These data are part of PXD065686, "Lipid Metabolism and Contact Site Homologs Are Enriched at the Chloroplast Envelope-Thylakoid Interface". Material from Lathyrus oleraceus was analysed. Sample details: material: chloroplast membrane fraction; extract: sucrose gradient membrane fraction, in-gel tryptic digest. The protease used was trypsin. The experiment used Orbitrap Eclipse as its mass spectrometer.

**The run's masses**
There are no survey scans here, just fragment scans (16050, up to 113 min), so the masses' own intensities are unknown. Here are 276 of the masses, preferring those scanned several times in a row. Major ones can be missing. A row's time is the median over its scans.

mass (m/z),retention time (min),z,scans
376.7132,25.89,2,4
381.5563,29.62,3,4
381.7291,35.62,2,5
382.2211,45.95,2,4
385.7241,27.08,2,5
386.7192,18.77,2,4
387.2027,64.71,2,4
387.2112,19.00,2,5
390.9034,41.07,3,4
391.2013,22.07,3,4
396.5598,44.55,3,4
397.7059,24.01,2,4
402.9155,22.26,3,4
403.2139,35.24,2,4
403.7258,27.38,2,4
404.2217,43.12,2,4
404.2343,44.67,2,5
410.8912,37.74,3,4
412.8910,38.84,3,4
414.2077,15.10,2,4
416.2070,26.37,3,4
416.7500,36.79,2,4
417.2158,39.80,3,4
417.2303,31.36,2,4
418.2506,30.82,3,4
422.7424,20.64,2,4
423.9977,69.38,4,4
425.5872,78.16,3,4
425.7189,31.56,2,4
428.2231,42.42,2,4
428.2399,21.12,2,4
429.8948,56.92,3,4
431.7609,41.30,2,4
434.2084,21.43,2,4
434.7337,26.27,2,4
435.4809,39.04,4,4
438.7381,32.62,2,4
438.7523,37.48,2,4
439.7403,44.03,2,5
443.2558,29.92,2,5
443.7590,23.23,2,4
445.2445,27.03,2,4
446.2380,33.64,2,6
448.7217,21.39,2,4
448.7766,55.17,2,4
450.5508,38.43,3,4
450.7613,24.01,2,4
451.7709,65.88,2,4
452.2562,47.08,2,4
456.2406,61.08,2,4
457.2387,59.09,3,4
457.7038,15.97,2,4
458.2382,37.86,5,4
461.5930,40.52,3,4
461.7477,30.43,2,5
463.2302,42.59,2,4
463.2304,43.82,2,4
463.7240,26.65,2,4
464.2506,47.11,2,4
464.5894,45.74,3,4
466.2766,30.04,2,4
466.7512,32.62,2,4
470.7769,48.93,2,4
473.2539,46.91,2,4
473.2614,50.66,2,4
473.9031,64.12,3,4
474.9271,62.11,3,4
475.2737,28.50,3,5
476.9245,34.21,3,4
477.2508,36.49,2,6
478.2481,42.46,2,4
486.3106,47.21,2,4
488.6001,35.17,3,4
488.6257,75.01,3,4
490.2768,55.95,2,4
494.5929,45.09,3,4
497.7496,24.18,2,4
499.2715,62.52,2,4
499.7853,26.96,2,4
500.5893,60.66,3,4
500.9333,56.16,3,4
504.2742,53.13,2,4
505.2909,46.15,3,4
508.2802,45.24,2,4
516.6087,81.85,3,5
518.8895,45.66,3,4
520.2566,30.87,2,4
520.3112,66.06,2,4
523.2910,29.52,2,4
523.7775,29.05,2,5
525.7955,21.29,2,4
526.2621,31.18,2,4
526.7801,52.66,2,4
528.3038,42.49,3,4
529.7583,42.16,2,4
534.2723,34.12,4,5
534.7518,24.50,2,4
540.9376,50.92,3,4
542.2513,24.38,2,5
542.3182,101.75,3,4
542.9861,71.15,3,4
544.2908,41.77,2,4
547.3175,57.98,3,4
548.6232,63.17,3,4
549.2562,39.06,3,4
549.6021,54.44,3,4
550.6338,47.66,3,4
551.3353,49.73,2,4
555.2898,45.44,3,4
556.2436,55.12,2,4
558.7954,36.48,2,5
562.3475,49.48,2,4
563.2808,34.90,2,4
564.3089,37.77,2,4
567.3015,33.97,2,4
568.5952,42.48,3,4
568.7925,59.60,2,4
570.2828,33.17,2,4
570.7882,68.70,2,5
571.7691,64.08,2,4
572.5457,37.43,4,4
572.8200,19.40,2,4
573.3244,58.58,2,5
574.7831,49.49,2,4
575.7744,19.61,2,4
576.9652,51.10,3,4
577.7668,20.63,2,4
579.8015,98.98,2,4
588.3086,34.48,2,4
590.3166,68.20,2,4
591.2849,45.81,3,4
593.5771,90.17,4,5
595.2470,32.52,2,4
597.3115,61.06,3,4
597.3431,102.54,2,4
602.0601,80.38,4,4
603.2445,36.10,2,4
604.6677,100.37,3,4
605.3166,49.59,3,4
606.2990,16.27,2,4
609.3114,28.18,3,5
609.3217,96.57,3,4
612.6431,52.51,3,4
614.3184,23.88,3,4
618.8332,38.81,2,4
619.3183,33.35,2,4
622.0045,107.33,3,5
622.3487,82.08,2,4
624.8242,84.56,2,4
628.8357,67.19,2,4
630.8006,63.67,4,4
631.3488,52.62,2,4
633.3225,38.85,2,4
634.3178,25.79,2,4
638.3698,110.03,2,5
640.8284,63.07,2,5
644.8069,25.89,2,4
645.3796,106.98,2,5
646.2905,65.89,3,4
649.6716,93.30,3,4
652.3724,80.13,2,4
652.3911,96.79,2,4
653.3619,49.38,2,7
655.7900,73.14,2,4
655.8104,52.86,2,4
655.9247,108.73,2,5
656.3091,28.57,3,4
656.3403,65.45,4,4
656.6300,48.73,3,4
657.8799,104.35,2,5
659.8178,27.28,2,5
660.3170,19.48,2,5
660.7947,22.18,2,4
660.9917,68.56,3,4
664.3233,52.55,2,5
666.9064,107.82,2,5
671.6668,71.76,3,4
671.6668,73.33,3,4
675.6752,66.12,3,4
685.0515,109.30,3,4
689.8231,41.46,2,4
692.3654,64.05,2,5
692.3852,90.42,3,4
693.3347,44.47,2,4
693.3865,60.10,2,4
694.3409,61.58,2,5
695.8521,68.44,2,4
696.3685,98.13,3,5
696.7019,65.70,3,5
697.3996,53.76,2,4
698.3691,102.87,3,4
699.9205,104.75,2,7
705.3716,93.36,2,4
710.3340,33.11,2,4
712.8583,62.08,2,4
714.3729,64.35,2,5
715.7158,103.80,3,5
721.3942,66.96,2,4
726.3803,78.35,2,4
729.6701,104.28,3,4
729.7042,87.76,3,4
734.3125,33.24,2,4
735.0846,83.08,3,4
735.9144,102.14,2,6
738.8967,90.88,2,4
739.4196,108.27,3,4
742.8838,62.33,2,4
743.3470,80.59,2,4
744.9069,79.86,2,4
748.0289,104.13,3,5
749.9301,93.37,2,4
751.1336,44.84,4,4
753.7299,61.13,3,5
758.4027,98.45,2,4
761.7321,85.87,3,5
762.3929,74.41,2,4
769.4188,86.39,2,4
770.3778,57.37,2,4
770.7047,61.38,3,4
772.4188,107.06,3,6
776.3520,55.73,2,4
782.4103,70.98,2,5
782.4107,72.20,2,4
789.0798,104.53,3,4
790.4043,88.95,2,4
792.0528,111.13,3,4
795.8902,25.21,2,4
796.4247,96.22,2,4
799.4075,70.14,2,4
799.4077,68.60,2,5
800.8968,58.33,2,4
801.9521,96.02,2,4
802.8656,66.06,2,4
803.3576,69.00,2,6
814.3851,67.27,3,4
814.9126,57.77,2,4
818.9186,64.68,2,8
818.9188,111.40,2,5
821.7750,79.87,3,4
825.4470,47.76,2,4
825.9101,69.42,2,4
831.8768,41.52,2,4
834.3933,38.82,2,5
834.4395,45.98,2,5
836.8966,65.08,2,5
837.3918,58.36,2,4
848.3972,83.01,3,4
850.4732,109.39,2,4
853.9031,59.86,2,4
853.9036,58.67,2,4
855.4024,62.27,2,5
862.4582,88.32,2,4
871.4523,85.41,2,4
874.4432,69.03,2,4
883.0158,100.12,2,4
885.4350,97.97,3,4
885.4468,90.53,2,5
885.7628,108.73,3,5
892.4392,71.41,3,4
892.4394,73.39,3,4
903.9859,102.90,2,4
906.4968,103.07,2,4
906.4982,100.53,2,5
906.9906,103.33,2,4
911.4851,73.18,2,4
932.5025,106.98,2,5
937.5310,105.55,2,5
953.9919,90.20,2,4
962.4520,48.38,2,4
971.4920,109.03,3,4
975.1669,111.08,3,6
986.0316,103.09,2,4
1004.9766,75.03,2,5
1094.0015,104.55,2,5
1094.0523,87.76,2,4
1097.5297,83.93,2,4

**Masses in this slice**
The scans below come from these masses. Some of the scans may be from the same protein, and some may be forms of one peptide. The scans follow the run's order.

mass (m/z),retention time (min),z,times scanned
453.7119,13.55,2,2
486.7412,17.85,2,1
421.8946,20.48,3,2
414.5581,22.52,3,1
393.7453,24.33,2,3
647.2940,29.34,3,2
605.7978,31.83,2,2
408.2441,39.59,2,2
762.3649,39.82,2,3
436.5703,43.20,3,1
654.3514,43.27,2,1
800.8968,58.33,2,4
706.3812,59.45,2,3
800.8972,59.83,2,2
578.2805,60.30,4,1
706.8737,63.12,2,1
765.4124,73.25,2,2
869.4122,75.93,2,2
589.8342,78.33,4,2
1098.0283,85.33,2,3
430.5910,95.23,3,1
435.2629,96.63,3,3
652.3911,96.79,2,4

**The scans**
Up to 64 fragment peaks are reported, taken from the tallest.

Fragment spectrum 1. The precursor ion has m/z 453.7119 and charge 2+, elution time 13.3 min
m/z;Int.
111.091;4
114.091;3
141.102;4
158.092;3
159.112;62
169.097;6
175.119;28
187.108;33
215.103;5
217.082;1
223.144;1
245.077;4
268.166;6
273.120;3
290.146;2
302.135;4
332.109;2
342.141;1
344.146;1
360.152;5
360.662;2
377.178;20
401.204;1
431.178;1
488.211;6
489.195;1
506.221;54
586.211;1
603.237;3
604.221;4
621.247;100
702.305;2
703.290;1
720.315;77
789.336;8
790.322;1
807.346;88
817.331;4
Top candidate: VSVDESDR
Posterior probability: 99%
Source protein: a variant or close relative of Chaperone protein ClpC, chloroplastic (P35100)
Marked peaks: 175.119 is y1 | 290.146 is y2 | 377.178 is y3 | 506.221 is y4 | 621.247 is y5 | 720.315 is y6 | 360.662 is y6²⁺ | 807.346 is y7 | 187.108 is b2 | 401.204 is b4 | 158.092 is y1-NH3 | 273.120 is y2-NH3 | 360.152 is y3-NH3 | 488.211 is y4-H2O | 489.195 is y4-NH3 | 603.237 is y5-H2O | 604.221 is y5-NH3 | 702.305 is y6-H2O | 703.290 is y6-NH3 | 789.336 is y7-H2O | 790.322 is y7-NH3 | 169.097 is b2-H2O | 268.166 is b3-H2O | 159.112 is a2 | 215.103 is int. VD | 217.082 is int. ES | 245.077 is int. DE | 302.135 is int. SVD | 332.109 is int. DES | 344.146 is int. VDE | 431.178 is int. SVDE

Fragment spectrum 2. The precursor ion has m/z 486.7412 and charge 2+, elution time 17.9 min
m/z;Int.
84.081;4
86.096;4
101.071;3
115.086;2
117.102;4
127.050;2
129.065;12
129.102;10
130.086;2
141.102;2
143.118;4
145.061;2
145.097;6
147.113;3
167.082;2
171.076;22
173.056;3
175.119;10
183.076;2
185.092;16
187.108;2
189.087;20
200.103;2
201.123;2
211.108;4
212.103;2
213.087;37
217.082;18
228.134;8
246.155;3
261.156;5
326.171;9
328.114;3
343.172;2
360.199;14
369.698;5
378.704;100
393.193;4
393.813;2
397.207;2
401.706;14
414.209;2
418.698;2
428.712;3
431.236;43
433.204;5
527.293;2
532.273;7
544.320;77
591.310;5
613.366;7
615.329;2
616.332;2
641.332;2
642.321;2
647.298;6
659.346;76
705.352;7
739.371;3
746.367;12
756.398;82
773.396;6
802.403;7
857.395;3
Top candidate: TDPDLANAR
Posterior probability: 99%
Source protein: Uroporphyrin-III C-methyltransferase (KIW84_071672, A0A9D4VL64)
Marked peaks: 175.119 is y1 | 246.155 is y2 | 360.199 is y3 | 431.236 is y4 | 544.320 is y5 | 659.346 is y6 | 756.398 is y7 | 378.704 is y7²⁺ | 217.082 is b2 | 343.172 is y3-NH3 | 414.209 is y4-NH3 | 527.293 is y5-NH3 | 641.332 is y6-H2O | 642.321 is y6-NH3 | 739.371 is y7-NH3 | 369.698 is y7-H2O²⁺ | 189.087 is a2 | 185.092 is int. DP-CO | 213.087 is int. DP | 326.171 is int. PDL | 328.114 is int. DPD | 397.207 is int. PDLA | 86.096 is immonium L/I
Looks chimeric with: VQVDVGDNK, 2+, precursor 487.25. Ions: 147.113 is y1 | 228.134 is b2 | 261.156 is y2 | 433.204 is y4 | 532.273 is y5 | 647.298 is y6 | 746.367 is y7

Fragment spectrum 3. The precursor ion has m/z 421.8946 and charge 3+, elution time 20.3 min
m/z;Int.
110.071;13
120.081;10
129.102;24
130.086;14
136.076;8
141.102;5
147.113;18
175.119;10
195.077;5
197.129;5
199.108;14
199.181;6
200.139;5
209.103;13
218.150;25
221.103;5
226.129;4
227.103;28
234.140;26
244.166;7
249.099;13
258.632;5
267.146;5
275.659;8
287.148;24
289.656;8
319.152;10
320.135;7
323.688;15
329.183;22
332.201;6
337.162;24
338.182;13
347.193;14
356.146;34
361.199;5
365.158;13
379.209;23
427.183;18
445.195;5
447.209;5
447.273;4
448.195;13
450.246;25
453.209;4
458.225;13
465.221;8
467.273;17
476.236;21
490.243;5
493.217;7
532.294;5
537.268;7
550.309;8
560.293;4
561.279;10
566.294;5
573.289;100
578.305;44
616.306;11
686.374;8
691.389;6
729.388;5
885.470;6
Top candidate: LQHAQLPEEAK
Posterior probability: 99%
Source protein: Chaperone protein ClpC, chloroplastic (P35100)
Marked peaks: 147.113 is y1 | 218.150 is y2 | 347.193 is y3 | 476.236 is y4 | 573.289 is y5 | 287.148 is y5²⁺ | 686.374 is y6 | 885.470 is y8 | 379.209 is b3 | 450.246 is b4 | 578.305 is b5 | 289.656 is b5²⁺ | 691.389 is b6 | 129.102 is y1-H2O | 130.086 is y1-NH3 | 200.139 is y2-H2O | 329.183 is y3-H2O | 458.225 is y4-H2O | 361.199 is b3-H2O | 560.293 is b5-H2O | 561.279 is b5-NH3 | 550.309 is a5 | 199.108 is int. PE-CO | 209.103 is int. HA | 227.103 is int. PE | 337.162 is int. QHA | 356.146 is int. PEE | 427.183 is int. PEEA | 465.221 is int. QHAQ | 110.071 is immonium H

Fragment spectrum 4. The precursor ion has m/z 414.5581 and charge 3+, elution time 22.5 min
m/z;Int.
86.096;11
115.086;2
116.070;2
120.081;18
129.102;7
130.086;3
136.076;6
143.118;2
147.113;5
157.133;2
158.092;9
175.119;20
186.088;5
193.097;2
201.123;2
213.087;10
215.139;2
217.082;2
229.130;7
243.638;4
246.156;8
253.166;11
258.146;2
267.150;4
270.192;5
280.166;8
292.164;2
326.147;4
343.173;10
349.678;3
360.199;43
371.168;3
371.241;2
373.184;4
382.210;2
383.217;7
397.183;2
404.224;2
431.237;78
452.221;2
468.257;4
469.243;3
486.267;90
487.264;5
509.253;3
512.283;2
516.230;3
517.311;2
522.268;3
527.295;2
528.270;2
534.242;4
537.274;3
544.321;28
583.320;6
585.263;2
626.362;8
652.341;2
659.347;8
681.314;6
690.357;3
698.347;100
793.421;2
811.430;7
Against scan 2, the neutral mass is about 269.18 Da heavier. The peaks in common include scan 2's y1, y2, y3, y4, y5 and y6. Shifted by that mass: that scan's b2 to 486.267 (b4 here).
Top candidate: IRTDPDLANAR
Posterior probability: 99%
Source protein: Uroporphyrin-III C-methyltransferase (KIW84_071672, A0A9D4VL64)
Marked peaks: 175.119 is y1 | 246.156 is y2 | 360.199 is y3 | 431.237 is y4 | 544.321 is y5 | 659.347 is y6 | 270.192 is b2 | 371.241 is b3 | 486.267 is b4 | 243.638 is b4²⁺ | 583.320 is b5 | 292.164 is b5²⁺ | 698.347 is b6 | 349.678 is b6²⁺ | 811.430 is b7 | 158.092 is y1-NH3 | 229.130 is y2-NH3 | 343.173 is y3-NH3 | 527.295 is y5-NH3 | 253.166 is b2-NH3 | 468.257 is b4-H2O | 469.243 is b4-NH3 | 793.421 is b7-H2O | 186.088 is int. AN | 213.087 is int. DP | 217.082 is int. TD | 373.184 is int. RTD | 86.096 is immonium L/I

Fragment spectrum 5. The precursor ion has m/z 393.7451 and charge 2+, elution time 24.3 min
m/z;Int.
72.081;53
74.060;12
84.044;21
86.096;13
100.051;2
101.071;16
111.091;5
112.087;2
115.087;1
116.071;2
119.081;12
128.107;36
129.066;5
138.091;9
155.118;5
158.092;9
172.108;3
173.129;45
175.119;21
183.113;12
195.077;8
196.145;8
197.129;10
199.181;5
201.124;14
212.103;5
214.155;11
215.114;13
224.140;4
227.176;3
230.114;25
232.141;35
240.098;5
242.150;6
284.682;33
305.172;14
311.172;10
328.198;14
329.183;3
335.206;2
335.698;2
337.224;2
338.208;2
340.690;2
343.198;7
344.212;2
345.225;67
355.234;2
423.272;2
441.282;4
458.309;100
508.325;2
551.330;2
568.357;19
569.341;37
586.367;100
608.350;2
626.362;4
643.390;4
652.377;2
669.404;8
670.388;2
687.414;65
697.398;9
Top candidate: VTQILGR
Posterior probability: 99%
Source protein: Chaperone protein ClpC, chloroplastic (P35100)
Marked peaks: 175.119 is y1 | 232.141 is y2 | 345.225 is y3 | 458.309 is y4 | 586.367 is y5 | 687.414 is y6 | 344.212 is y6²⁺ | 201.124 is b2 | 329.183 is b3 | 158.092 is y1-NH3 | 215.114 is y2-NH3 | 328.198 is y3-NH3 | 441.282 is y4-NH3 | 569.341 is y5-NH3 | 669.404 is y6-H2O | 670.388 is y6-NH3 | 335.206 is y6-H2O²⁺ | 335.698 is y6-NH3²⁺ | 183.113 is b2-H2O | 311.172 is b3-H2O | 173.129 is a2 | 199.181 is int. IL-CO | 212.103 is int. TQ-H2O | 214.155 is int. QI-CO | 227.176 is int. IL | 230.114 is int. TQ | 242.150 is int. QI | 343.198 is int. TQI | 355.234 is int. QIL | 72.081 is immonium V | 74.060 is immonium T | 84.044 is immonium Q-NH3 | 86.096 is immonium L/I | 101.071 is immonium Q | 112.087 is immonium R-NH3

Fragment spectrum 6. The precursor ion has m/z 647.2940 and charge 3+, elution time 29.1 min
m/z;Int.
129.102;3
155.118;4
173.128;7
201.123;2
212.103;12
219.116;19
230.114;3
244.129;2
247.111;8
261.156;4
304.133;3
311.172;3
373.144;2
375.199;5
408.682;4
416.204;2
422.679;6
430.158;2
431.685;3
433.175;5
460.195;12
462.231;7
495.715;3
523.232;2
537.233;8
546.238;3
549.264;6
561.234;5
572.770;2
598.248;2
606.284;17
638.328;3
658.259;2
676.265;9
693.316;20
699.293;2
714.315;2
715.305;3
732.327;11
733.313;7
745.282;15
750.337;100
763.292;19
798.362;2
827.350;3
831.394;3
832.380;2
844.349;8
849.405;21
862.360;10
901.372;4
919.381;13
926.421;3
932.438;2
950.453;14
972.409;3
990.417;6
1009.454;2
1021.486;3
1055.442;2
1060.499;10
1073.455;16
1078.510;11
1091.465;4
Top candidate: M(+15.99)VGEGADSVGATVGSGSSNNK
Posterior probability: 99%
Source protein: a variant or close relative of Chaperone protein ClpC, chloroplastic (P35100)
Marked peaks: 261.156 is y2 | 375.199 is y3 | 462.231 is y4 | 549.264 is y5 | 606.284 is y6 | 693.316 is y7 | 750.337 is y8 | 849.405 is y9 | 950.453 is y10 | 1021.486 is y11 | 1078.510 is y12 | 247.111 is b2 | 304.133 is b3 | 433.175 is b4 | 561.234 is b6 | 676.265 is b7 | 763.292 is b8 | 862.360 is b9 | 919.381 is b10 | 990.417 is b11 | 1091.465 is b12 | 129.102 is y1-H2O | 244.129 is y2-NH3 | 732.327 is y8-H2O | 733.313 is y8-NH3 | 831.394 is y9-H2O | 832.380 is y9-NH3 | 416.204 is y9-H2O²⁺ | 932.438 is y10-H2O | 1060.499 is y12-H2O | 699.293 is b8-CH4SO | 745.282 is b8-H2O | 798.362 is b9-CH4SO | 844.349 is b9-H2O | 901.372 is b10-H2O | 926.421 is b11-CH4SO | 972.409 is b11-H2O | 1073.455 is b12-H2O | 219.116 is a2 | 173.128 is int. TV-CO | 201.123 is int. TV | 212.103 is int. GAT-H2O | 230.114 is int. GAT

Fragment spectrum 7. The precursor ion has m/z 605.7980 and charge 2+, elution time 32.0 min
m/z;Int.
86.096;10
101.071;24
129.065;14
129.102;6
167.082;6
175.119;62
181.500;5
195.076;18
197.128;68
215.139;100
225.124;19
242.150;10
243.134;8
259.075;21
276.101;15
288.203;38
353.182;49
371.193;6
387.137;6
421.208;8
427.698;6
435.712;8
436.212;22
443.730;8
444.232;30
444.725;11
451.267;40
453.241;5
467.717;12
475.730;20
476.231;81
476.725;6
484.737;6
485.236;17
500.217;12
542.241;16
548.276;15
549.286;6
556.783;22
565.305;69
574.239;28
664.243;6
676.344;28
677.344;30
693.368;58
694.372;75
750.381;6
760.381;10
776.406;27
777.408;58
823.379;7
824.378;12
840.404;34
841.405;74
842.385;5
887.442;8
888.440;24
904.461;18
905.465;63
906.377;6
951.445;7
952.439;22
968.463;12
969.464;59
Top candidate: EIQM(+15.99)QNYLR
Posterior probability: 99%
Source protein: Uroporphyrin-III C-methyltransferase (KIW84_071672, A0A9D4VL64)
Marked peaks: 175.119 is y1 | 288.203 is y2 | 451.267 is y3 | 565.305 is y4 | 693.368 is y5 | 840.404 is y6 | 968.463 is y7 | 484.737 is y7²⁺ | 243.134 is b2 | 371.193 is b3 | 676.344 is y5-NH3 | 776.406 is y6-CH4SO | 823.379 is y6-NH3 | 904.461 is y7-CH4SO | 951.445 is y7-NH3 | 225.124 is b2-H2O | 353.182 is b3-H2O | 500.217 is b4-H2O | 215.139 is a2 | 86.096 is immonium L/I | 101.071 is immonium Q

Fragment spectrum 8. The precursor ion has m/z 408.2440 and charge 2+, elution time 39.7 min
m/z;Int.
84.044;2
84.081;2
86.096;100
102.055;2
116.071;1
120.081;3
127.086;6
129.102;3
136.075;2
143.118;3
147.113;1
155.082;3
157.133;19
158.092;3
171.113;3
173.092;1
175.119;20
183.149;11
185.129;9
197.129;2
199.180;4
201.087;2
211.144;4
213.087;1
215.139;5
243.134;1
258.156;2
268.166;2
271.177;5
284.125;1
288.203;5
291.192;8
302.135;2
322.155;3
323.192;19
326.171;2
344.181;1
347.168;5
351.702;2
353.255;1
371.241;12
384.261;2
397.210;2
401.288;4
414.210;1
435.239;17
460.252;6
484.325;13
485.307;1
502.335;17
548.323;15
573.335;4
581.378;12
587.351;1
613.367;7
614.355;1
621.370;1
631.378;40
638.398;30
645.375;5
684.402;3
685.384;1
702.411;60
Top candidate: IGPLLM(+15.99)R
Posterior probability: 99%
Source protein: Uroporphyrin-III C-methyltransferase (KIW84_071672, A0A9D4VL64)
Marked peaks: 175.119 is y1 | 322.155 is y2 | 435.239 is y3 | 548.323 is y4 | 645.375 is y5 | 323.192 is y5²⁺ | 351.702 is y6²⁺ | 171.113 is b2 | 268.166 is b3 | 158.092 is y1-NH3 | 258.156 is y2-CH4SO | 371.241 is y3-CH4SO | 484.325 is y4-CH4SO | 581.378 is y5-CH4SO | 291.192 is y5-CH4SO²⁺ | 638.398 is y6-CH4SO | 143.118 is a2 | 127.086 is int. GP-CO | 155.082 is int. GP | 183.149 is int. PL-CO | 211.144 is int. PL | 86.096 is immonium L/I

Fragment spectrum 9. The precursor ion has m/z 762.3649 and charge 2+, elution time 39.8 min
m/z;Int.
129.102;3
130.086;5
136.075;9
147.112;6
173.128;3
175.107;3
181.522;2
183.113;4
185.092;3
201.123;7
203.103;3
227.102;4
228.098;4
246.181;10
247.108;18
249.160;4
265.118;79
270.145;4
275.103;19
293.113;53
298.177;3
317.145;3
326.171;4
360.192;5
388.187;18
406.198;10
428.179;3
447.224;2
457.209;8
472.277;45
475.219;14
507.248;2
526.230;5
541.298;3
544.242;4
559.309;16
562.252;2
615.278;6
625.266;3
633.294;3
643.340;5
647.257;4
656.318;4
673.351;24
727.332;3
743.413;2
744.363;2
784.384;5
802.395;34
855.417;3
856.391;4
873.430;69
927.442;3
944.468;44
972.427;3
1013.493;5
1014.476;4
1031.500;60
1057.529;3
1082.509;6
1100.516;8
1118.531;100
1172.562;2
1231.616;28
Top candidate: EYLSSAAENSPEVK
Posterior probability: 99%
Source protein: Protein FATTY ACID EXPORT 3, chloroplastic (KIW84_033921, A0A9D4XY60)
Marked peaks: 147.112 is y1 | 246.181 is y2 | 472.277 is y4 | 559.309 is y5 | 673.351 is y6 | 802.395 is y7 | 873.430 is y8 | 944.468 is y9 | 1031.500 is y10 | 1118.531 is y11 | 1231.616 is y12 | 293.113 is b2 | 406.198 is b3 | 129.102 is y1-H2O | 130.086 is y1-NH3 | 541.298 is y5-H2O | 784.384 is y7-H2O | 855.417 is y8-H2O | 927.442 is y9-NH3 | 1013.493 is y10-H2O | 1014.476 is y10-NH3 | 507.248 is y10-H2O²⁺ | 1100.516 is y11-H2O | 275.103 is b2-H2O | 388.187 is b3-H2O | 475.219 is b4-H2O | 562.252 is b5-H2O | 633.294 is b6-H2O | 265.118 is a2 | 173.128 is int. LS-CO | 183.113 is int. LS-H2O | 185.092 is int. SP | 201.123 is int. LS | 227.102 is int. PE | 317.145 is int. SSAA | 326.171 is int. PEV | 428.179 is int. ENSP | 136.075 is immonium Y

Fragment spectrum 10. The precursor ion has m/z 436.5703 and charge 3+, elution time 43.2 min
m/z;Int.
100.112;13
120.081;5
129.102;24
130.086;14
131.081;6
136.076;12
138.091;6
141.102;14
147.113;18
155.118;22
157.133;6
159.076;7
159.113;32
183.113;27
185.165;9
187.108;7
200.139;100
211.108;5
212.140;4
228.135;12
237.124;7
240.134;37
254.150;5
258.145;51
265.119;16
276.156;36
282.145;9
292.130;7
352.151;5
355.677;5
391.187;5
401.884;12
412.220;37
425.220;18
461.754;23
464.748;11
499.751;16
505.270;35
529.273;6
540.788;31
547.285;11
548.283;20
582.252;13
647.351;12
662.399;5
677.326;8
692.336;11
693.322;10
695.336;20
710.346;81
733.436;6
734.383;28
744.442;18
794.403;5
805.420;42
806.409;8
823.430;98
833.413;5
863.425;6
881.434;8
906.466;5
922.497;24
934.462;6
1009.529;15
Top candidate: NLASVIYRDEK
Posterior probability: 99%
Source protein: Protein hhl1 (KIW84_052824, A0A9D4WT78)
Marked peaks: 147.113 is y1 | 276.156 is y2 | 547.285 is y4 | 710.346 is y5 | 355.677 is y5²⁺ | 823.430 is y6 | 412.220 is y6²⁺ | 922.497 is y7 | 461.754 is y7²⁺ | 1009.529 is y8 | 505.270 is y8²⁺ | 540.788 is y9²⁺ | 228.135 is b2 | 129.102 is y1-H2O | 130.086 is y1-NH3 | 258.145 is y2-H2O | 529.273 is y4-H2O | 692.336 is y5-H2O | 693.322 is y5-NH3 | 805.420 is y6-H2O | 806.409 is y6-NH3 | 211.108 is b2-NH3 | 282.145 is b3-NH3 | 200.139 is a2 | 131.081 is int. AS-CO | 159.076 is int. AS | 159.113 is int. SV-CO | 187.108 is int. SV | 548.283 is int. IYRD | 136.076 is immonium Y

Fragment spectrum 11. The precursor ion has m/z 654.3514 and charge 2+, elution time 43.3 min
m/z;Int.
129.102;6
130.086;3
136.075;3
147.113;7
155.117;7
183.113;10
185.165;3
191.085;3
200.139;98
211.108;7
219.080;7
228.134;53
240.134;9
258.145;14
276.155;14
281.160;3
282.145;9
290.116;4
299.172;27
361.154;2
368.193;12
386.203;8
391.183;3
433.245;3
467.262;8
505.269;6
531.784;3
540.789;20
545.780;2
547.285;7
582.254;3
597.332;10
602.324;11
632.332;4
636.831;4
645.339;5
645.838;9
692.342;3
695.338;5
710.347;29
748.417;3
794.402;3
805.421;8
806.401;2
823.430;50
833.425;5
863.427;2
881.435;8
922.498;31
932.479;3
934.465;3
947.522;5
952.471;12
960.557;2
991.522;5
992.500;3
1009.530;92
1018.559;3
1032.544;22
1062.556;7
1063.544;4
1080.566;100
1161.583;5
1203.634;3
The same neutral mass as scan 10, in a different charge state and at about the same time. Recurring here: scan 10's y2, y4, y5, y6, y7, y8, y8²⁺ and y9²⁺.
Top candidate: NLASVIYRDEK
Posterior probability: 99%
Source protein: Protein hhl1 (KIW84_052824, A0A9D4WT78)
Marked peaks: 147.113 is y1 | 276.155 is y2 | 391.183 is y3 | 547.285 is y4 | 710.347 is y5 | 823.430 is y6 | 922.498 is y7 | 1009.530 is y8 | 505.269 is y8²⁺ | 1080.566 is y9 | 540.789 is y9²⁺ | 597.332 is y10²⁺ | 228.134 is b2 | 299.172 is b3 | 386.203 is b4 | 1032.544 is b9 | 1161.583 is b10 | 129.102 is y1-H2O | 130.086 is y1-NH3 | 258.145 is y2-H2O | 692.342 is y5-H2O | 805.421 is y6-H2O | 806.401 is y6-NH3 | 991.522 is y8-H2O | 992.500 is y8-NH3 | 1062.556 is y9-H2O | 1063.544 is y9-NH3 | 531.784 is y9-H2O²⁺ | 211.108 is b2-NH3 | 281.160 is b3-H2O | 282.145 is b3-NH3 | 368.193 is b4-H2O | 467.262 is b5-H2O | 200.139 is a2 | 645.838 is parent-NH3²⁺ | 136.075 is immonium Y

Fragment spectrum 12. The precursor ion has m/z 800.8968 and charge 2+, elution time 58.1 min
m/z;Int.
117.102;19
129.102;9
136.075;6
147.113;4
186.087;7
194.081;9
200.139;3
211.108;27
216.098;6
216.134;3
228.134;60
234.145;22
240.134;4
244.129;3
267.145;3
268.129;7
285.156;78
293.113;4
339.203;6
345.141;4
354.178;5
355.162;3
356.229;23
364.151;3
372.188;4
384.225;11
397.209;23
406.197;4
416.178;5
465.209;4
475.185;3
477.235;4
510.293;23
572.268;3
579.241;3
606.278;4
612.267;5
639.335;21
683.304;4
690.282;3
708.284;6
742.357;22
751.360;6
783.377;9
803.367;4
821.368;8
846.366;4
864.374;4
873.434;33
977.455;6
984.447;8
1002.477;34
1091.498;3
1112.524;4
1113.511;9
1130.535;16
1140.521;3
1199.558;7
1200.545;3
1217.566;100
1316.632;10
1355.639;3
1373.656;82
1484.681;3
Top candidate: VQGVSQEAYELYSK
Posterior probability: 99%
Source protein: Protein FATTY ACID EXPORT 3, chloroplastic (KIW84_033921, A0A9D4XY60)
Marked peaks: 147.113 is y1 | 234.145 is y2 | 397.209 is y3 | 510.293 is y4 | 639.335 is y5 | 873.434 is y7 | 1002.477 is y8 | 1130.535 is y9 | 1217.566 is y10 | 1316.632 is y11 | 1373.656 is y12 | 751.360 is y13²⁺ | 228.134 is b2 | 285.156 is b3 | 384.225 is b4 | 1091.498 is b10 | 129.102 is y1-H2O | 216.134 is y2-H2O | 1112.524 is y9-H2O | 1113.511 is y9-NH3 | 1199.558 is y10-H2O | 1200.545 is y10-NH3 | 1355.639 is y12-H2O | 1484.681 is y13-NH3 | 742.357 is y13-H2O²⁺ | 211.108 is b2-NH3 | 267.145 is b3-H2O | 268.129 is b3-NH3 | 200.139 is a2 | 356.229 is a4 | 186.087 is int. QG | 216.098 is int. SQ | 244.129 is int. GVS | 293.113 is int. YE | 345.141 is int. SQE | 364.151 is int. EAY | 372.188 is int. QGVS | 406.197 is int. YEL | 416.178 is int. SQEA | 477.235 is int. AYEL | 136.075 is immonium Y

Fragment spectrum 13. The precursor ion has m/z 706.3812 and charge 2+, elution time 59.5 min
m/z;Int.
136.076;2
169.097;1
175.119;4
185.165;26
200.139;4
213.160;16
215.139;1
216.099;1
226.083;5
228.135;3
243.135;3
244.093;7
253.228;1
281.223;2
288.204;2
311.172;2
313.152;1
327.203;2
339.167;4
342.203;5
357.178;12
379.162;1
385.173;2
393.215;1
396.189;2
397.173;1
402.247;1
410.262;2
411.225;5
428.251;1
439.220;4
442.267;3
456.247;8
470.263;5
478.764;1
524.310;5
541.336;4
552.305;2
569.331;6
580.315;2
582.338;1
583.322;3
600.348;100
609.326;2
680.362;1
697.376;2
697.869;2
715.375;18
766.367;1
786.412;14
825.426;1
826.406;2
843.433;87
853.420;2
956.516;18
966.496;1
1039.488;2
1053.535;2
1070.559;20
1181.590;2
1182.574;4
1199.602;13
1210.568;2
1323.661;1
Top candidate: VLENLGADPTNIR
Posterior probability: 99%
Source protein: Chaperone protein ClpC, chloroplastic (P35100)
Marked peaks: 175.119 is y1 | 288.204 is y2 | 402.247 is y3 | 600.348 is y5 | 715.375 is y6 | 786.412 is y7 | 843.433 is y8 | 956.516 is y9 | 478.764 is y9²⁺ | 1070.559 is y10 | 1199.602 is y11 | 213.160 is b2 | 342.203 is b3 | 456.247 is b4 | 569.331 is b5 | 582.338 is y5-H2O | 583.322 is y5-NH3 | 825.426 is y8-H2O | 826.406 is y8-NH3 | 1053.535 is y10-NH3 | 1181.590 is y11-H2O | 1182.574 is y11-NH3 | 439.220 is b4-NH3 | 552.305 is b5-NH3 | 609.326 is b6-NH3 | 680.362 is b7-NH3 | 185.165 is a2 | 428.251 is a4 | 541.336 is a5 | 697.869 is parent-NH3²⁺ | 200.139 is int. NL-CO | 215.139 is int. LE-CO | 216.099 is int. TN | 226.083 is int. EN-H2O | 228.135 is int. NL | 243.135 is int. LE | 244.093 is int. EN | 313.152 is int. PTN | 339.167 is int. LEN-H2O | 357.178 is int. LEN | 385.173 is int. ADPT | 470.263 is int. LENL

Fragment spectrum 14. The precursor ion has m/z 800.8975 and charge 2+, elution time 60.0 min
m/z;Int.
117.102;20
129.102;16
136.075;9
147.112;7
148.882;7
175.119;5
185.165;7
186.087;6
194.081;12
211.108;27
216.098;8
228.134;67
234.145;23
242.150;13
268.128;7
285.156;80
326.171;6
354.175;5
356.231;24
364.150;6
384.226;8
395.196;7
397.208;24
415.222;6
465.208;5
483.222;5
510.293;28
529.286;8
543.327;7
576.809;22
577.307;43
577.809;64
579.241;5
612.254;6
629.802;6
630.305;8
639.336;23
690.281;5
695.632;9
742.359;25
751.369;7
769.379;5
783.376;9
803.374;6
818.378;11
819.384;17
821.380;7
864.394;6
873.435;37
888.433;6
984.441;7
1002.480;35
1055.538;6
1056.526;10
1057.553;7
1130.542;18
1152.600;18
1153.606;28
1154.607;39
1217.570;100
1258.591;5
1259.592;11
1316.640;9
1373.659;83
The same precursor as scan 12, but 2 min later. Shared peaks include scan 12's y5, y7, y8, y9, y10, y11, y12 and y13²⁺.
Top candidate: VQGVSQEAYELYSK
Posterior probability: 99%
Source protein: Protein FATTY ACID EXPORT 3, chloroplastic (KIW84_033921, A0A9D4XY60)
Marked peaks: 147.112 is y1 | 234.145 is y2 | 397.208 is y3 | 510.293 is y4 | 639.336 is y5 | 873.435 is y7 | 1002.480 is y8 | 1130.542 is y9 | 1217.570 is y10 | 1316.640 is y11 | 1373.659 is y12 | 751.369 is y13²⁺ | 228.134 is b2 | 285.156 is b3 | 384.226 is b4 | 129.102 is y1-H2O | 742.359 is y13-H2O²⁺ | 211.108 is b2-NH3 | 268.128 is b3-NH3 | 356.231 is a4 | 186.087 is int. QG | 216.098 is int. SQ | 364.150 is int. EAY | 136.075 is immonium Y

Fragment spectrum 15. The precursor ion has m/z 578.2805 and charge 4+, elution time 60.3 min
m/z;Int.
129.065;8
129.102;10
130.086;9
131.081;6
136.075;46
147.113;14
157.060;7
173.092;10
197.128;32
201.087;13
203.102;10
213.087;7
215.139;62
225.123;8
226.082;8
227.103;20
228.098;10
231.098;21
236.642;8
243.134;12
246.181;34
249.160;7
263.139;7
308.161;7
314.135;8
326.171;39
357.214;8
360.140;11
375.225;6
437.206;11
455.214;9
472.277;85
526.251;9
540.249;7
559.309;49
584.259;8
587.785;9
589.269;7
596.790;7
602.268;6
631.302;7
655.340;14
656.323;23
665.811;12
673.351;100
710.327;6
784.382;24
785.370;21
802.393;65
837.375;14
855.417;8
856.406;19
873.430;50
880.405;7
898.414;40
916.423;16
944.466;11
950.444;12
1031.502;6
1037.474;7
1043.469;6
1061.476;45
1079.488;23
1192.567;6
Relative to scan 9, this peptide measures about 786.38 Da heavier. The peaks in common include that scan's y2, y4, y5, y6, y7, y8, y9 and y10. Moved by the same mass: that scan's b2 to 1079.488 (b9 here), b3 to 1192.567 (b10 here).
Top candidate: EITEEGKEYLSSAAENSPEVK
Posterior probability: 99%
Source protein: Protein FATTY ACID EXPORT 3, chloroplastic (KIW84_033921, A0A9D4XY60)
Marked peaks: 147.113 is y1 | 246.181 is y2 | 375.225 is y3 | 472.277 is y4 | 236.642 is y4²⁺ | 559.309 is y5 | 673.351 is y6 | 802.393 is y7 | 873.430 is y8 | 944.466 is y9 | 1031.502 is y10 | 243.134 is b2 | 602.268 is b5 | 916.423 is b8 | 1079.488 is b9 | 540.249 is b9²⁺ | 1192.567 is b10 | 596.790 is b10²⁺ | 129.102 is y1-H2O | 130.086 is y1-NH3 | 357.214 is y3-H2O | 655.340 is y6-H2O | 784.382 is y7-H2O | 785.370 is y7-NH3 | 855.417 is y8-H2O | 856.406 is y8-NH3 | 225.123 is b2-H2O | 326.171 is b3-H2O | 455.214 is b4-H2O | 584.259 is b5-H2O | 898.414 is b8-H2O | 1061.476 is b9-H2O | 587.785 is b10-H2O²⁺ | 631.302 is b11-H2O²⁺ | 215.139 is a2 | 173.092 is int. AE-CO | 201.087 is int. AE | 203.102 is int. TE-CO | 213.087 is int. TE-H2O | 227.103 is int. PE | 231.098 is int. TE | 314.135 is int. SPE | 360.140 is int. TEE | 136.075 is immonium Y

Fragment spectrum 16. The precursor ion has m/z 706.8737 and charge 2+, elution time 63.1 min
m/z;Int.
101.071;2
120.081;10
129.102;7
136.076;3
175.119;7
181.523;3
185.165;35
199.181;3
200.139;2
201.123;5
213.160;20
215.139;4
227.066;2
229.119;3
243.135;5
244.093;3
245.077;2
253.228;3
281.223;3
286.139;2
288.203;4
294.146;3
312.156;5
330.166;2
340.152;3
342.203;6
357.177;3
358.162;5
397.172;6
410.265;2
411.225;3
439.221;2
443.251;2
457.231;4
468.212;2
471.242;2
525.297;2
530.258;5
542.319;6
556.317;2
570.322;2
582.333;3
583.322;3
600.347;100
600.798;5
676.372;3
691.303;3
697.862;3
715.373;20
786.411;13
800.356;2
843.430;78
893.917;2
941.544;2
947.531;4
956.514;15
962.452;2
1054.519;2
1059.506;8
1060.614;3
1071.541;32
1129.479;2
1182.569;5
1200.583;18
Relative to scan 13, this peptide measures about 0.98 Da heavier. Recurring here: that scan's b3, y1, y2, y5, y6, y7, y8 and y9. Moved by the same mass: that scan's b4 to 457.231, y10 to 1071.541, y11 to 1200.583.
Top candidate: VLEN(+0.98)LGADPTNIR
Posterior probability: 99%
Source protein: Chaperone protein ClpC, chloroplastic (P35100)
Marked peaks: 175.119 is y1 | 288.203 is y2 | 600.347 is y5 | 715.373 is y6 | 786.411 is y7 | 843.430 is y8 | 956.514 is y9 | 1071.541 is y10 | 1200.583 is y11 | 600.798 is y11²⁺ | 213.160 is b2 | 342.203 is b3 | 457.231 is b4 | 582.333 is y5-H2O | 583.322 is y5-NH3 | 1054.519 is y10-NH3 | 1182.569 is y11-H2O | 439.221 is b4-H2O | 185.165 is a2 | 697.862 is parent-H2O²⁺ | 201.123 is int. N(+0.98)L-CO | 215.139 is int. LE-CO | 227.066 is int. EN(+0.98)-H2O | 229.119 is int. N(+0.98)L | 243.135 is int. LE | 244.093 is int. GAD | 245.077 is int. EN(+0.98) | 286.139 is int. N(+0.98)LG | 340.152 is int. LEN(+0.98)-H2O | 357.177 is int. N(+0.98)LGA | 358.162 is int. LEN(+0.98) | 471.242 is int. LEN(+0.98)L

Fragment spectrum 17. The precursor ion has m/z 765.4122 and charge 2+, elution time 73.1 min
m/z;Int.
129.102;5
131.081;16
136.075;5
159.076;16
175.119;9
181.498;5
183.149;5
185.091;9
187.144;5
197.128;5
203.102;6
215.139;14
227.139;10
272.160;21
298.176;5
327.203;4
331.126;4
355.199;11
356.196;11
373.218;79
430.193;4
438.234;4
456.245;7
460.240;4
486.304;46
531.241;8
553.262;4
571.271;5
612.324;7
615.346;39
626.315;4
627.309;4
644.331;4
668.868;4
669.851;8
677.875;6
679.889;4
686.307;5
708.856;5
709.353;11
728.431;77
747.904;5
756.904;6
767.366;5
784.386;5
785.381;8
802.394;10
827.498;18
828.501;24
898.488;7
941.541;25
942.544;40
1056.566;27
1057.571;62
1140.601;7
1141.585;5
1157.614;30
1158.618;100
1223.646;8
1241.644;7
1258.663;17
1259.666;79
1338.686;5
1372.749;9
Top candidate: SALTTN(+0.98)NVIELPTR
Posterior probability: 99%
Source protein: Protein hhl1 (KIW84_052824, A0A9D4WT78)
Marked peaks: 175.119 is y1 | 373.218 is y3 | 486.304 is y4 | 615.346 is y5 | 728.431 is y6 | 827.498 is y7 | 941.541 is y8 | 1056.566 is y9 | 1258.663 is y11 | 159.076 is b2 | 272.160 is b3 | 802.394 is b8 | 1157.614 is b11 | 356.196 is y3-NH3 | 1241.644 is y11-NH3 | 355.199 is b4-H2O | 456.245 is b5-H2O | 571.271 is b6-H2O | 784.386 is b8-H2O | 1338.686 is b13-NH3 | 131.081 is a2 | 756.904 is parent-NH3²⁺ | 185.091 is int. TT-H2O | 187.144 is int. LT-CO | 197.128 is int. LT-H2O | 203.102 is int. TT | 215.139 is int. LT | 327.203 is int. NVI | 331.126 is int. TN(+0.98)N | 430.193 is int. TN(+0.98)NV

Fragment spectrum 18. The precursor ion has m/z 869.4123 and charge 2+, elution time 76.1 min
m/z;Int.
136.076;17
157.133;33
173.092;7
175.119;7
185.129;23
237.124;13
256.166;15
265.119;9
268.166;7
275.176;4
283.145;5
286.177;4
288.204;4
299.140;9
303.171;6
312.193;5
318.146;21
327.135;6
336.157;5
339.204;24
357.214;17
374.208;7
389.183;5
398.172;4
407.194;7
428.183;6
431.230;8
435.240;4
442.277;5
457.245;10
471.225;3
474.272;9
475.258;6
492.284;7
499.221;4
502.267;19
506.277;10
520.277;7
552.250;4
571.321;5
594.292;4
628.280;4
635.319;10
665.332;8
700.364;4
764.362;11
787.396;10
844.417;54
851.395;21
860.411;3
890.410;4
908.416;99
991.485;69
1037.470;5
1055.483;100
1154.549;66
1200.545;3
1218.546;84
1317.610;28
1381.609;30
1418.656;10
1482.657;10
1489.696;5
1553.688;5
Top candidate: ALATYYFGSEEAM(+15.99)IR
Posterior probability: 99%
Source protein: a variant or close relative of Chaperone protein ClpC, chloroplastic (P35100)
Marked peaks: 175.119 is y1 | 288.204 is y2 | 435.240 is y3 | 506.277 is y4 | 635.319 is y5 | 764.362 is y6 | 851.395 is y7 | 908.416 is y8 | 1055.483 is y9 | 1218.546 is y10 | 1381.609 is y11 | 1482.657 is y12 | 1553.688 is y13 | 185.129 is b2 | 256.166 is b3 | 357.214 is b4 | 520.277 is b5 | 442.277 is y4-CH4SO | 571.321 is y5-CH4SO | 700.364 is y6-CH4SO | 787.396 is y7-CH4SO | 844.417 is y8-CH4SO | 890.410 is y8-H2O | 991.485 is y9-CH4SO | 1037.470 is y9-H2O | 1154.549 is y10-CH4SO | 1200.545 is y10-H2O | 1317.610 is y11-CH4SO | 1418.656 is y12-CH4SO | 1489.696 is y13-CH4SO | 339.204 is b4-H2O | 502.267 is b5-H2O | 665.332 is b6-H2O | 157.133 is a2 | 492.284 is a5 | 860.411 is parent-H2O²⁺ | 173.092 is int. AT | 237.124 is int. TY-CO | 265.119 is int. TY | 268.166 is int. LAT-H2O | 286.177 is int. LAT | 299.140 is int. YY-CO | 318.146 is int. ATY-H2O | 327.135 is int. YY | 336.157 is int. ATY | 428.183 is int. TYY | 499.221 is int. ATYY | 136.076 is immonium Y

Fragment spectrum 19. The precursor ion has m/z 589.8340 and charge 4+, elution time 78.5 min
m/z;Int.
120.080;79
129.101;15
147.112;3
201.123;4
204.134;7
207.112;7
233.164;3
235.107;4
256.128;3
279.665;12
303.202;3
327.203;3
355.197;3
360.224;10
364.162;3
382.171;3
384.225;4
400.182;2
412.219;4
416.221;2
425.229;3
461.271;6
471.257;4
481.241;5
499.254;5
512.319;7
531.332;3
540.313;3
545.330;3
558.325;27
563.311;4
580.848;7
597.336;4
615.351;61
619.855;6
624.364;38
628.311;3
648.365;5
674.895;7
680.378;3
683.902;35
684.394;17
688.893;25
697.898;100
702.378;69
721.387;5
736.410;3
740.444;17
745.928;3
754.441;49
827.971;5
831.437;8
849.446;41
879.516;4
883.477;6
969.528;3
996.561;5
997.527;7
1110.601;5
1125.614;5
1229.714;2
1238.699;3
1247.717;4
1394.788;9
Top candidate: VGLKNPNRPIASFIFSGPTGVGK
Posterior probability: 99%
Source protein: Chaperone protein ClpC, chloroplastic (P35100)
Marked peaks: 147.112 is y1 | 204.134 is y2 | 303.202 is y3 | 360.224 is y4 | 461.271 is y5 | 558.325 is y6 | 279.665 is y6²⁺ | 615.351 is y7 | 702.378 is y8 | 849.446 is y9 | 425.229 is y9²⁺ | 512.319 is b5 | 879.516 is b8 | 545.330 is b10²⁺ | 580.848 is b11²⁺ | 1247.717 is b12 | 624.364 is b12²⁺ | 1394.788 is b13 | 697.898 is b13²⁺ | 754.441 is b14²⁺ | 827.971 is b15²⁺ | 540.313 is y6-H2O | 597.336 is y7-H2O | 831.437 is y9-H2O | 416.221 is y9-H2O²⁺ | 1229.714 is b12-H2O | 688.893 is b13-H2O²⁺ | 745.928 is b14-NH3²⁺ | 129.101 is a2 | 207.112 is int. SF-CO | 235.107 is int. SF | 256.128 is int. GPT | 355.197 is int. PTGV | 412.219 is int. PTGVG | 120.080 is immonium F

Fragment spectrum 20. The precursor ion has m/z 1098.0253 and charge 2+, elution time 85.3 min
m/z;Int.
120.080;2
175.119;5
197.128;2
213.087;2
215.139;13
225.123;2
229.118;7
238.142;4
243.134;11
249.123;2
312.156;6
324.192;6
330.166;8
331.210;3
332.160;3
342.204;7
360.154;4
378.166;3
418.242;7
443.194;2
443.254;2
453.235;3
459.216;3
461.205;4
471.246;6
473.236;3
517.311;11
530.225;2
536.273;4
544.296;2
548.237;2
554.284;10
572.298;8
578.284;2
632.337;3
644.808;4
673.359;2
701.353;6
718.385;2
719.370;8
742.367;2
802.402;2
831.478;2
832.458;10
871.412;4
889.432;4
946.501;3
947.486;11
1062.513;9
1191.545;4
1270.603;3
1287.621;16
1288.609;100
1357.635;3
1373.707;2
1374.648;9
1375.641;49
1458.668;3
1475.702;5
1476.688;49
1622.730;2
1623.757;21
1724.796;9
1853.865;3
Top candidate: EIVETFTSPEDDLSN(+0.98)VSGVR
Posterior probability: 95%
Source protein: Protein FATTY ACID EXPORT 3, chloroplastic (KIW84_033921, A0A9D4XY60)
Marked peaks: 175.119 is y1 | 331.210 is y3 | 418.242 is y4 | 517.311 is y5 | 632.337 is y6 | 832.458 is y8 | 947.486 is y9 | 1062.513 is y10 | 1191.545 is y11 | 1288.609 is y12 | 644.808 is y12²⁺ | 1375.641 is y13 | 1623.757 is y15 | 1724.796 is y16 | 1853.865 is y17 | 243.134 is b2 | 342.204 is b3 | 471.246 is b4 | 572.298 is b5 | 719.370 is b6 | 1476.688 is b13 | 1270.603 is y12-H2O | 1357.635 is y13-H2O | 225.123 is b2-H2O | 324.192 is b3-H2O | 453.235 is b4-H2O | 554.284 is b5-H2O | 701.353 is b6-H2O | 802.402 is b7-H2O | 889.432 is b8-H2O | 1458.668 is b13-H2O | 215.139 is a2 | 443.254 is a4 | 229.118 is int. VE | 249.123 is int. TF | 312.156 is int. VET-H2O | 330.166 is int. VET | 360.154 is int. ETF-H2O | 378.166 is int. ETF | 120.080 is immonium F

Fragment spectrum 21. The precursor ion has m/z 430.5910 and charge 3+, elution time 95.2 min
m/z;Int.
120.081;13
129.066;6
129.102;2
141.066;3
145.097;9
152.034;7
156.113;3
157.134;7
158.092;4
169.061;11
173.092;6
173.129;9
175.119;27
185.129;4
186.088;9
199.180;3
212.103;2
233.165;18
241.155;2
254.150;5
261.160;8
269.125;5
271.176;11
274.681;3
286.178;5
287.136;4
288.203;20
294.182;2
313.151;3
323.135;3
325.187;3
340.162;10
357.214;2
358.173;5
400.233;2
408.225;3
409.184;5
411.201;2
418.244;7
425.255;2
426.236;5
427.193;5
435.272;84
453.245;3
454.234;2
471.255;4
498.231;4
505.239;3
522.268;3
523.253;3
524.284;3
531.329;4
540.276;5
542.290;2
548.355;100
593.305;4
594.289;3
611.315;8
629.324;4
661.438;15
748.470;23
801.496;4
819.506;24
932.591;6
Top candidate: GQTAIASILFLR
Posterior probability: 99%
Source protein: a variant or close relative of Protein FATTY ACID EXPORT 3, chloroplastic (KIW84_033921, A0A9D4XY60)
Marked peaks: 175.119 is y1 | 288.203 is y2 | 435.272 is y3 | 548.355 is y4 | 274.681 is y4²⁺ | 661.438 is y5 | 748.470 is y6 | 819.506 is y7 | 932.591 is y8 | 186.088 is b2 | 287.136 is b3 | 358.173 is b4 | 471.255 is b5 | 542.290 is b6 | 629.324 is b7 | 271.176 is y2-NH3 | 418.244 is y3-NH3 | 531.329 is y4-NH3 | 801.496 is y7-H2O | 169.061 is b2-NH3 | 269.125 is b3-H2O | 340.162 is b4-H2O | 453.245 is b5-H2O | 454.234 is b5-NH3 | 524.284 is b6-H2O | 611.315 is b7-H2O | 158.092 is a2 | 145.097 is int. TA-CO | 157.134 is int. AI-CO | 173.092 is int. TA | 185.129 is int. AI | 233.165 is int. LF-CO | 261.160 is int. LF | 286.178 is int. TAI | 357.214 is int. TAIA | 120.081 is immonium F

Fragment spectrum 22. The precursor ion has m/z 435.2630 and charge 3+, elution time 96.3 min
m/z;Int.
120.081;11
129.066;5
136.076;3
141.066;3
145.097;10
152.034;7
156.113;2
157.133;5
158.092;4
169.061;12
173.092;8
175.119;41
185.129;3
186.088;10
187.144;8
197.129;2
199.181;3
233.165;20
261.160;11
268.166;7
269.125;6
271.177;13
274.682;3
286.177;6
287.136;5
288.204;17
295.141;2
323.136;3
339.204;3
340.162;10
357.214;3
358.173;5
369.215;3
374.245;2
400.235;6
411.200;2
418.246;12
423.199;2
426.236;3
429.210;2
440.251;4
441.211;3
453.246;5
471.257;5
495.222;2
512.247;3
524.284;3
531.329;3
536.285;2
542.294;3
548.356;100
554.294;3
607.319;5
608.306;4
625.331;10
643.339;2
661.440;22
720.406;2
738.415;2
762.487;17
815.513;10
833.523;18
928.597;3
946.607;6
Top candidate: GQTAIATILFLR
Posterior probability: 99%
Source protein: Protein FATTY ACID EXPORT 3, chloroplastic (KIW84_033921, A0A9D4XY60)
Marked peaks: 175.119 is y1 | 288.204 is y2 | 548.356 is y4 | 274.682 is y4²⁺ | 661.440 is y5 | 762.487 is y6 | 833.523 is y7 | 946.607 is y8 | 186.088 is b2 | 287.136 is b3 | 358.173 is b4 | 471.257 is b5 | 542.294 is b6 | 643.339 is b7 | 271.177 is y2-NH3 | 418.246 is y3-NH3 | 531.329 is y4-NH3 | 815.513 is y7-H2O | 928.597 is y8-H2O | 169.061 is b2-NH3 | 269.125 is b3-H2O | 340.162 is b4-H2O | 453.246 is b5-H2O | 524.284 is b6-H2O | 625.331 is b7-H2O | 738.415 is b8-H2O | 158.092 is a2 | 145.097 is int. TA-CO | 157.133 is int. AI-CO | 173.092 is int. TA | 185.129 is int. AI | 233.165 is int. LF-CO | 261.160 is int. LF | 268.166 is int. TAI-H2O | 286.177 is int. TAI | 357.214 is int. TAIA | 374.245 is int. ILF | 120.081 is immonium F

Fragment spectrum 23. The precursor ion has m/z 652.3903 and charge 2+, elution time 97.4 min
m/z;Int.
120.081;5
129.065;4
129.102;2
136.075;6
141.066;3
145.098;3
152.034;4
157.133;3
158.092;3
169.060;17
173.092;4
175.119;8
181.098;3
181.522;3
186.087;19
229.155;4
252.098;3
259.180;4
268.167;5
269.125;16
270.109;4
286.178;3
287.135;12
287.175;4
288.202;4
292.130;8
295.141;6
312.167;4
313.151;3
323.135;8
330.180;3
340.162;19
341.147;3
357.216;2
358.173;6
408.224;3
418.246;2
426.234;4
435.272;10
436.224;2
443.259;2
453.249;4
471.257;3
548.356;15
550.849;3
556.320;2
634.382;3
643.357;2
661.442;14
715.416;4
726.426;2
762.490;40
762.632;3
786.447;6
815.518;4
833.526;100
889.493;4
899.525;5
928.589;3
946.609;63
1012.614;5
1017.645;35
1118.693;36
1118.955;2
Same neutral mass as scan 22, at another charge. Recurring here: that scan's b5, y1, y2, y4, y5, y6, y7 and y8.
Top candidate: GQTAIATILFLR
Posterior probability: 99%
Source protein: Protein FATTY ACID EXPORT 3, chloroplastic (KIW84_033921, A0A9D4XY60)
Marked peaks: 175.119 is y1 | 288.202 is y2 | 435.272 is y3 | 548.356 is y4 | 661.442 is y5 | 762.490 is y6 | 833.526 is y7 | 946.609 is y8 | 1017.645 is y9 | 1118.693 is y10 | 186.087 is b2 | 287.135 is b3 | 358.173 is b4 | 471.257 is b5 | 418.246 is y3-NH3 | 815.518 is y7-H2O | 928.589 is y8-H2O | 550.849 is y10-H2O²⁺ | 169.060 is b2-NH3 | 269.125 is b3-H2O | 270.109 is b3-NH3 | 340.162 is b4-H2O | 341.147 is b4-NH3 | 453.249 is b5-H2O | 158.092 is a2 | 330.180 is a4 | 443.259 is a5 | 145.098 is int. TA-CO | 173.092 is int. TA | 268.167 is int. TAI-H2O | 286.178 is int. TAI | 357.216 is int. TAIA | 120.081 is immonium F

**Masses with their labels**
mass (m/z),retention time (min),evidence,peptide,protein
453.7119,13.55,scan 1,VSVDESDR,"a variant or close relative of Chaperone protein ClpC, chloroplastic (P35100)"
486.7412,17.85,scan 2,TDPDLANAR,Uroporphyrin-III C-methyltransferase (A0A9D4VL64)
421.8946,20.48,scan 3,LQHAQLPEEAK,"Chaperone protein ClpC, chloroplastic (P35100)"
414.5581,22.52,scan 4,IRTDPDLANAR,Uroporphyrin-III C-methyltransferase (A0A9D4VL64)
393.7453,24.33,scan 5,VTQILGR,"Chaperone protein ClpC, chloroplastic (P35100)"
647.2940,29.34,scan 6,M(+15.99)VGEGADSVGATVGSGSSNNK,"a variant or close relative of Chaperone protein ClpC, chloroplastic (P35100)"
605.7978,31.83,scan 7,EIQM(+15.99)QNYLR,Uroporphyrin-III C-methyltransferase (A0A9D4VL64)
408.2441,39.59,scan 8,IGPLLM(+15.99)R,Uroporphyrin-III C-methyltransferase (A0A9D4VL64)
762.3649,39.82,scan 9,EYLSSAAENSPEVK,"Protein FATTY ACID EXPORT 3, chloroplastic (A0A9D4XY60)"
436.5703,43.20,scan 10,NLASVIYRDEK,Protein hhl1 (A0A9D4WT78)
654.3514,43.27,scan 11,NLASVIYRDEK,Protein hhl1 (A0A9D4WT78)
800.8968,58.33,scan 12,VQGVSQEAYELYSK,"Protein FATTY ACID EXPORT 3, chloroplastic (A0A9D4XY60)"
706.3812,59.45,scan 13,VLENLGADPTNIR,"Chaperone protein ClpC, chloroplastic (P35100)"
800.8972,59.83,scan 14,VQGVSQEAYELYSK,"Protein FATTY ACID EXPORT 3, chloroplastic (A0A9D4XY60)"
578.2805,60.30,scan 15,EITEEGKEYLSSAAENSPEVK,"Protein FATTY ACID EXPORT 3, chloroplastic (A0A9D4XY60)"
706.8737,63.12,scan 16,VLEN(+0.98)LGADPTNIR,"Chaperone protein ClpC, chloroplastic (P35100)"
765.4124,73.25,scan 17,SALTTN(+0.98)NVIELPTR,Protein hhl1 (A0A9D4WT78)
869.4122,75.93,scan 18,ALATYYFGSEEAM(+15.99)IR,"a variant or close relative of Chaperone protein ClpC, chloroplastic (P35100)"
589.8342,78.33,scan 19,VGLKNPNRPIASFIFSGPTGVGK,"Chaperone protein ClpC, chloroplastic (P35100)"
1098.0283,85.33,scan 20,EIVETFTSPEDDLSN(+0.98)VSGVR,"Protein FATTY ACID EXPORT 3, chloroplastic (A0A9D4XY60)"
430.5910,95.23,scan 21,GQTAIASILFLR,"a variant or close relative of Protein FATTY ACID EXPORT 3, chloroplastic (A0A9D4XY60)"
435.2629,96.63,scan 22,GQTAIATILFLR,"Protein FATTY ACID EXPORT 3, chloroplastic (A0A9D4XY60)"
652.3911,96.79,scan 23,GQTAIATILFLR,"Protein FATTY ACID EXPORT 3, chloroplastic (A0A9D4XY60)"

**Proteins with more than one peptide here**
- Scans 1, 3, 5, 6, 13, 16, 18 and 19: 7 peptides of Chaperone protein ClpC, chloroplastic (P35100) or of its close relatives.
- Scans 2, 4, 7 and 8: 4 peptides of Uroporphyrin-III C-methyltransferase (KIW84_071672, A0A9D4VL64). These scans cover residues 197-203, 238-246 and 328-338 of its 373 residues.
- Scans 9, 12, 14, 15, 20, 21, 22 and 23: 6 peptides of Protein FATTY ACID EXPORT 3, chloroplastic (KIW84_033921, A0A9D4XY60) or of its close relatives.
- Scans 10, 11 and 17: 2 peptides of Protein hhl1 (KIW84_052824, A0A9D4WT78). These scans cover residues 130-140 and 173-186 of its 237 residues.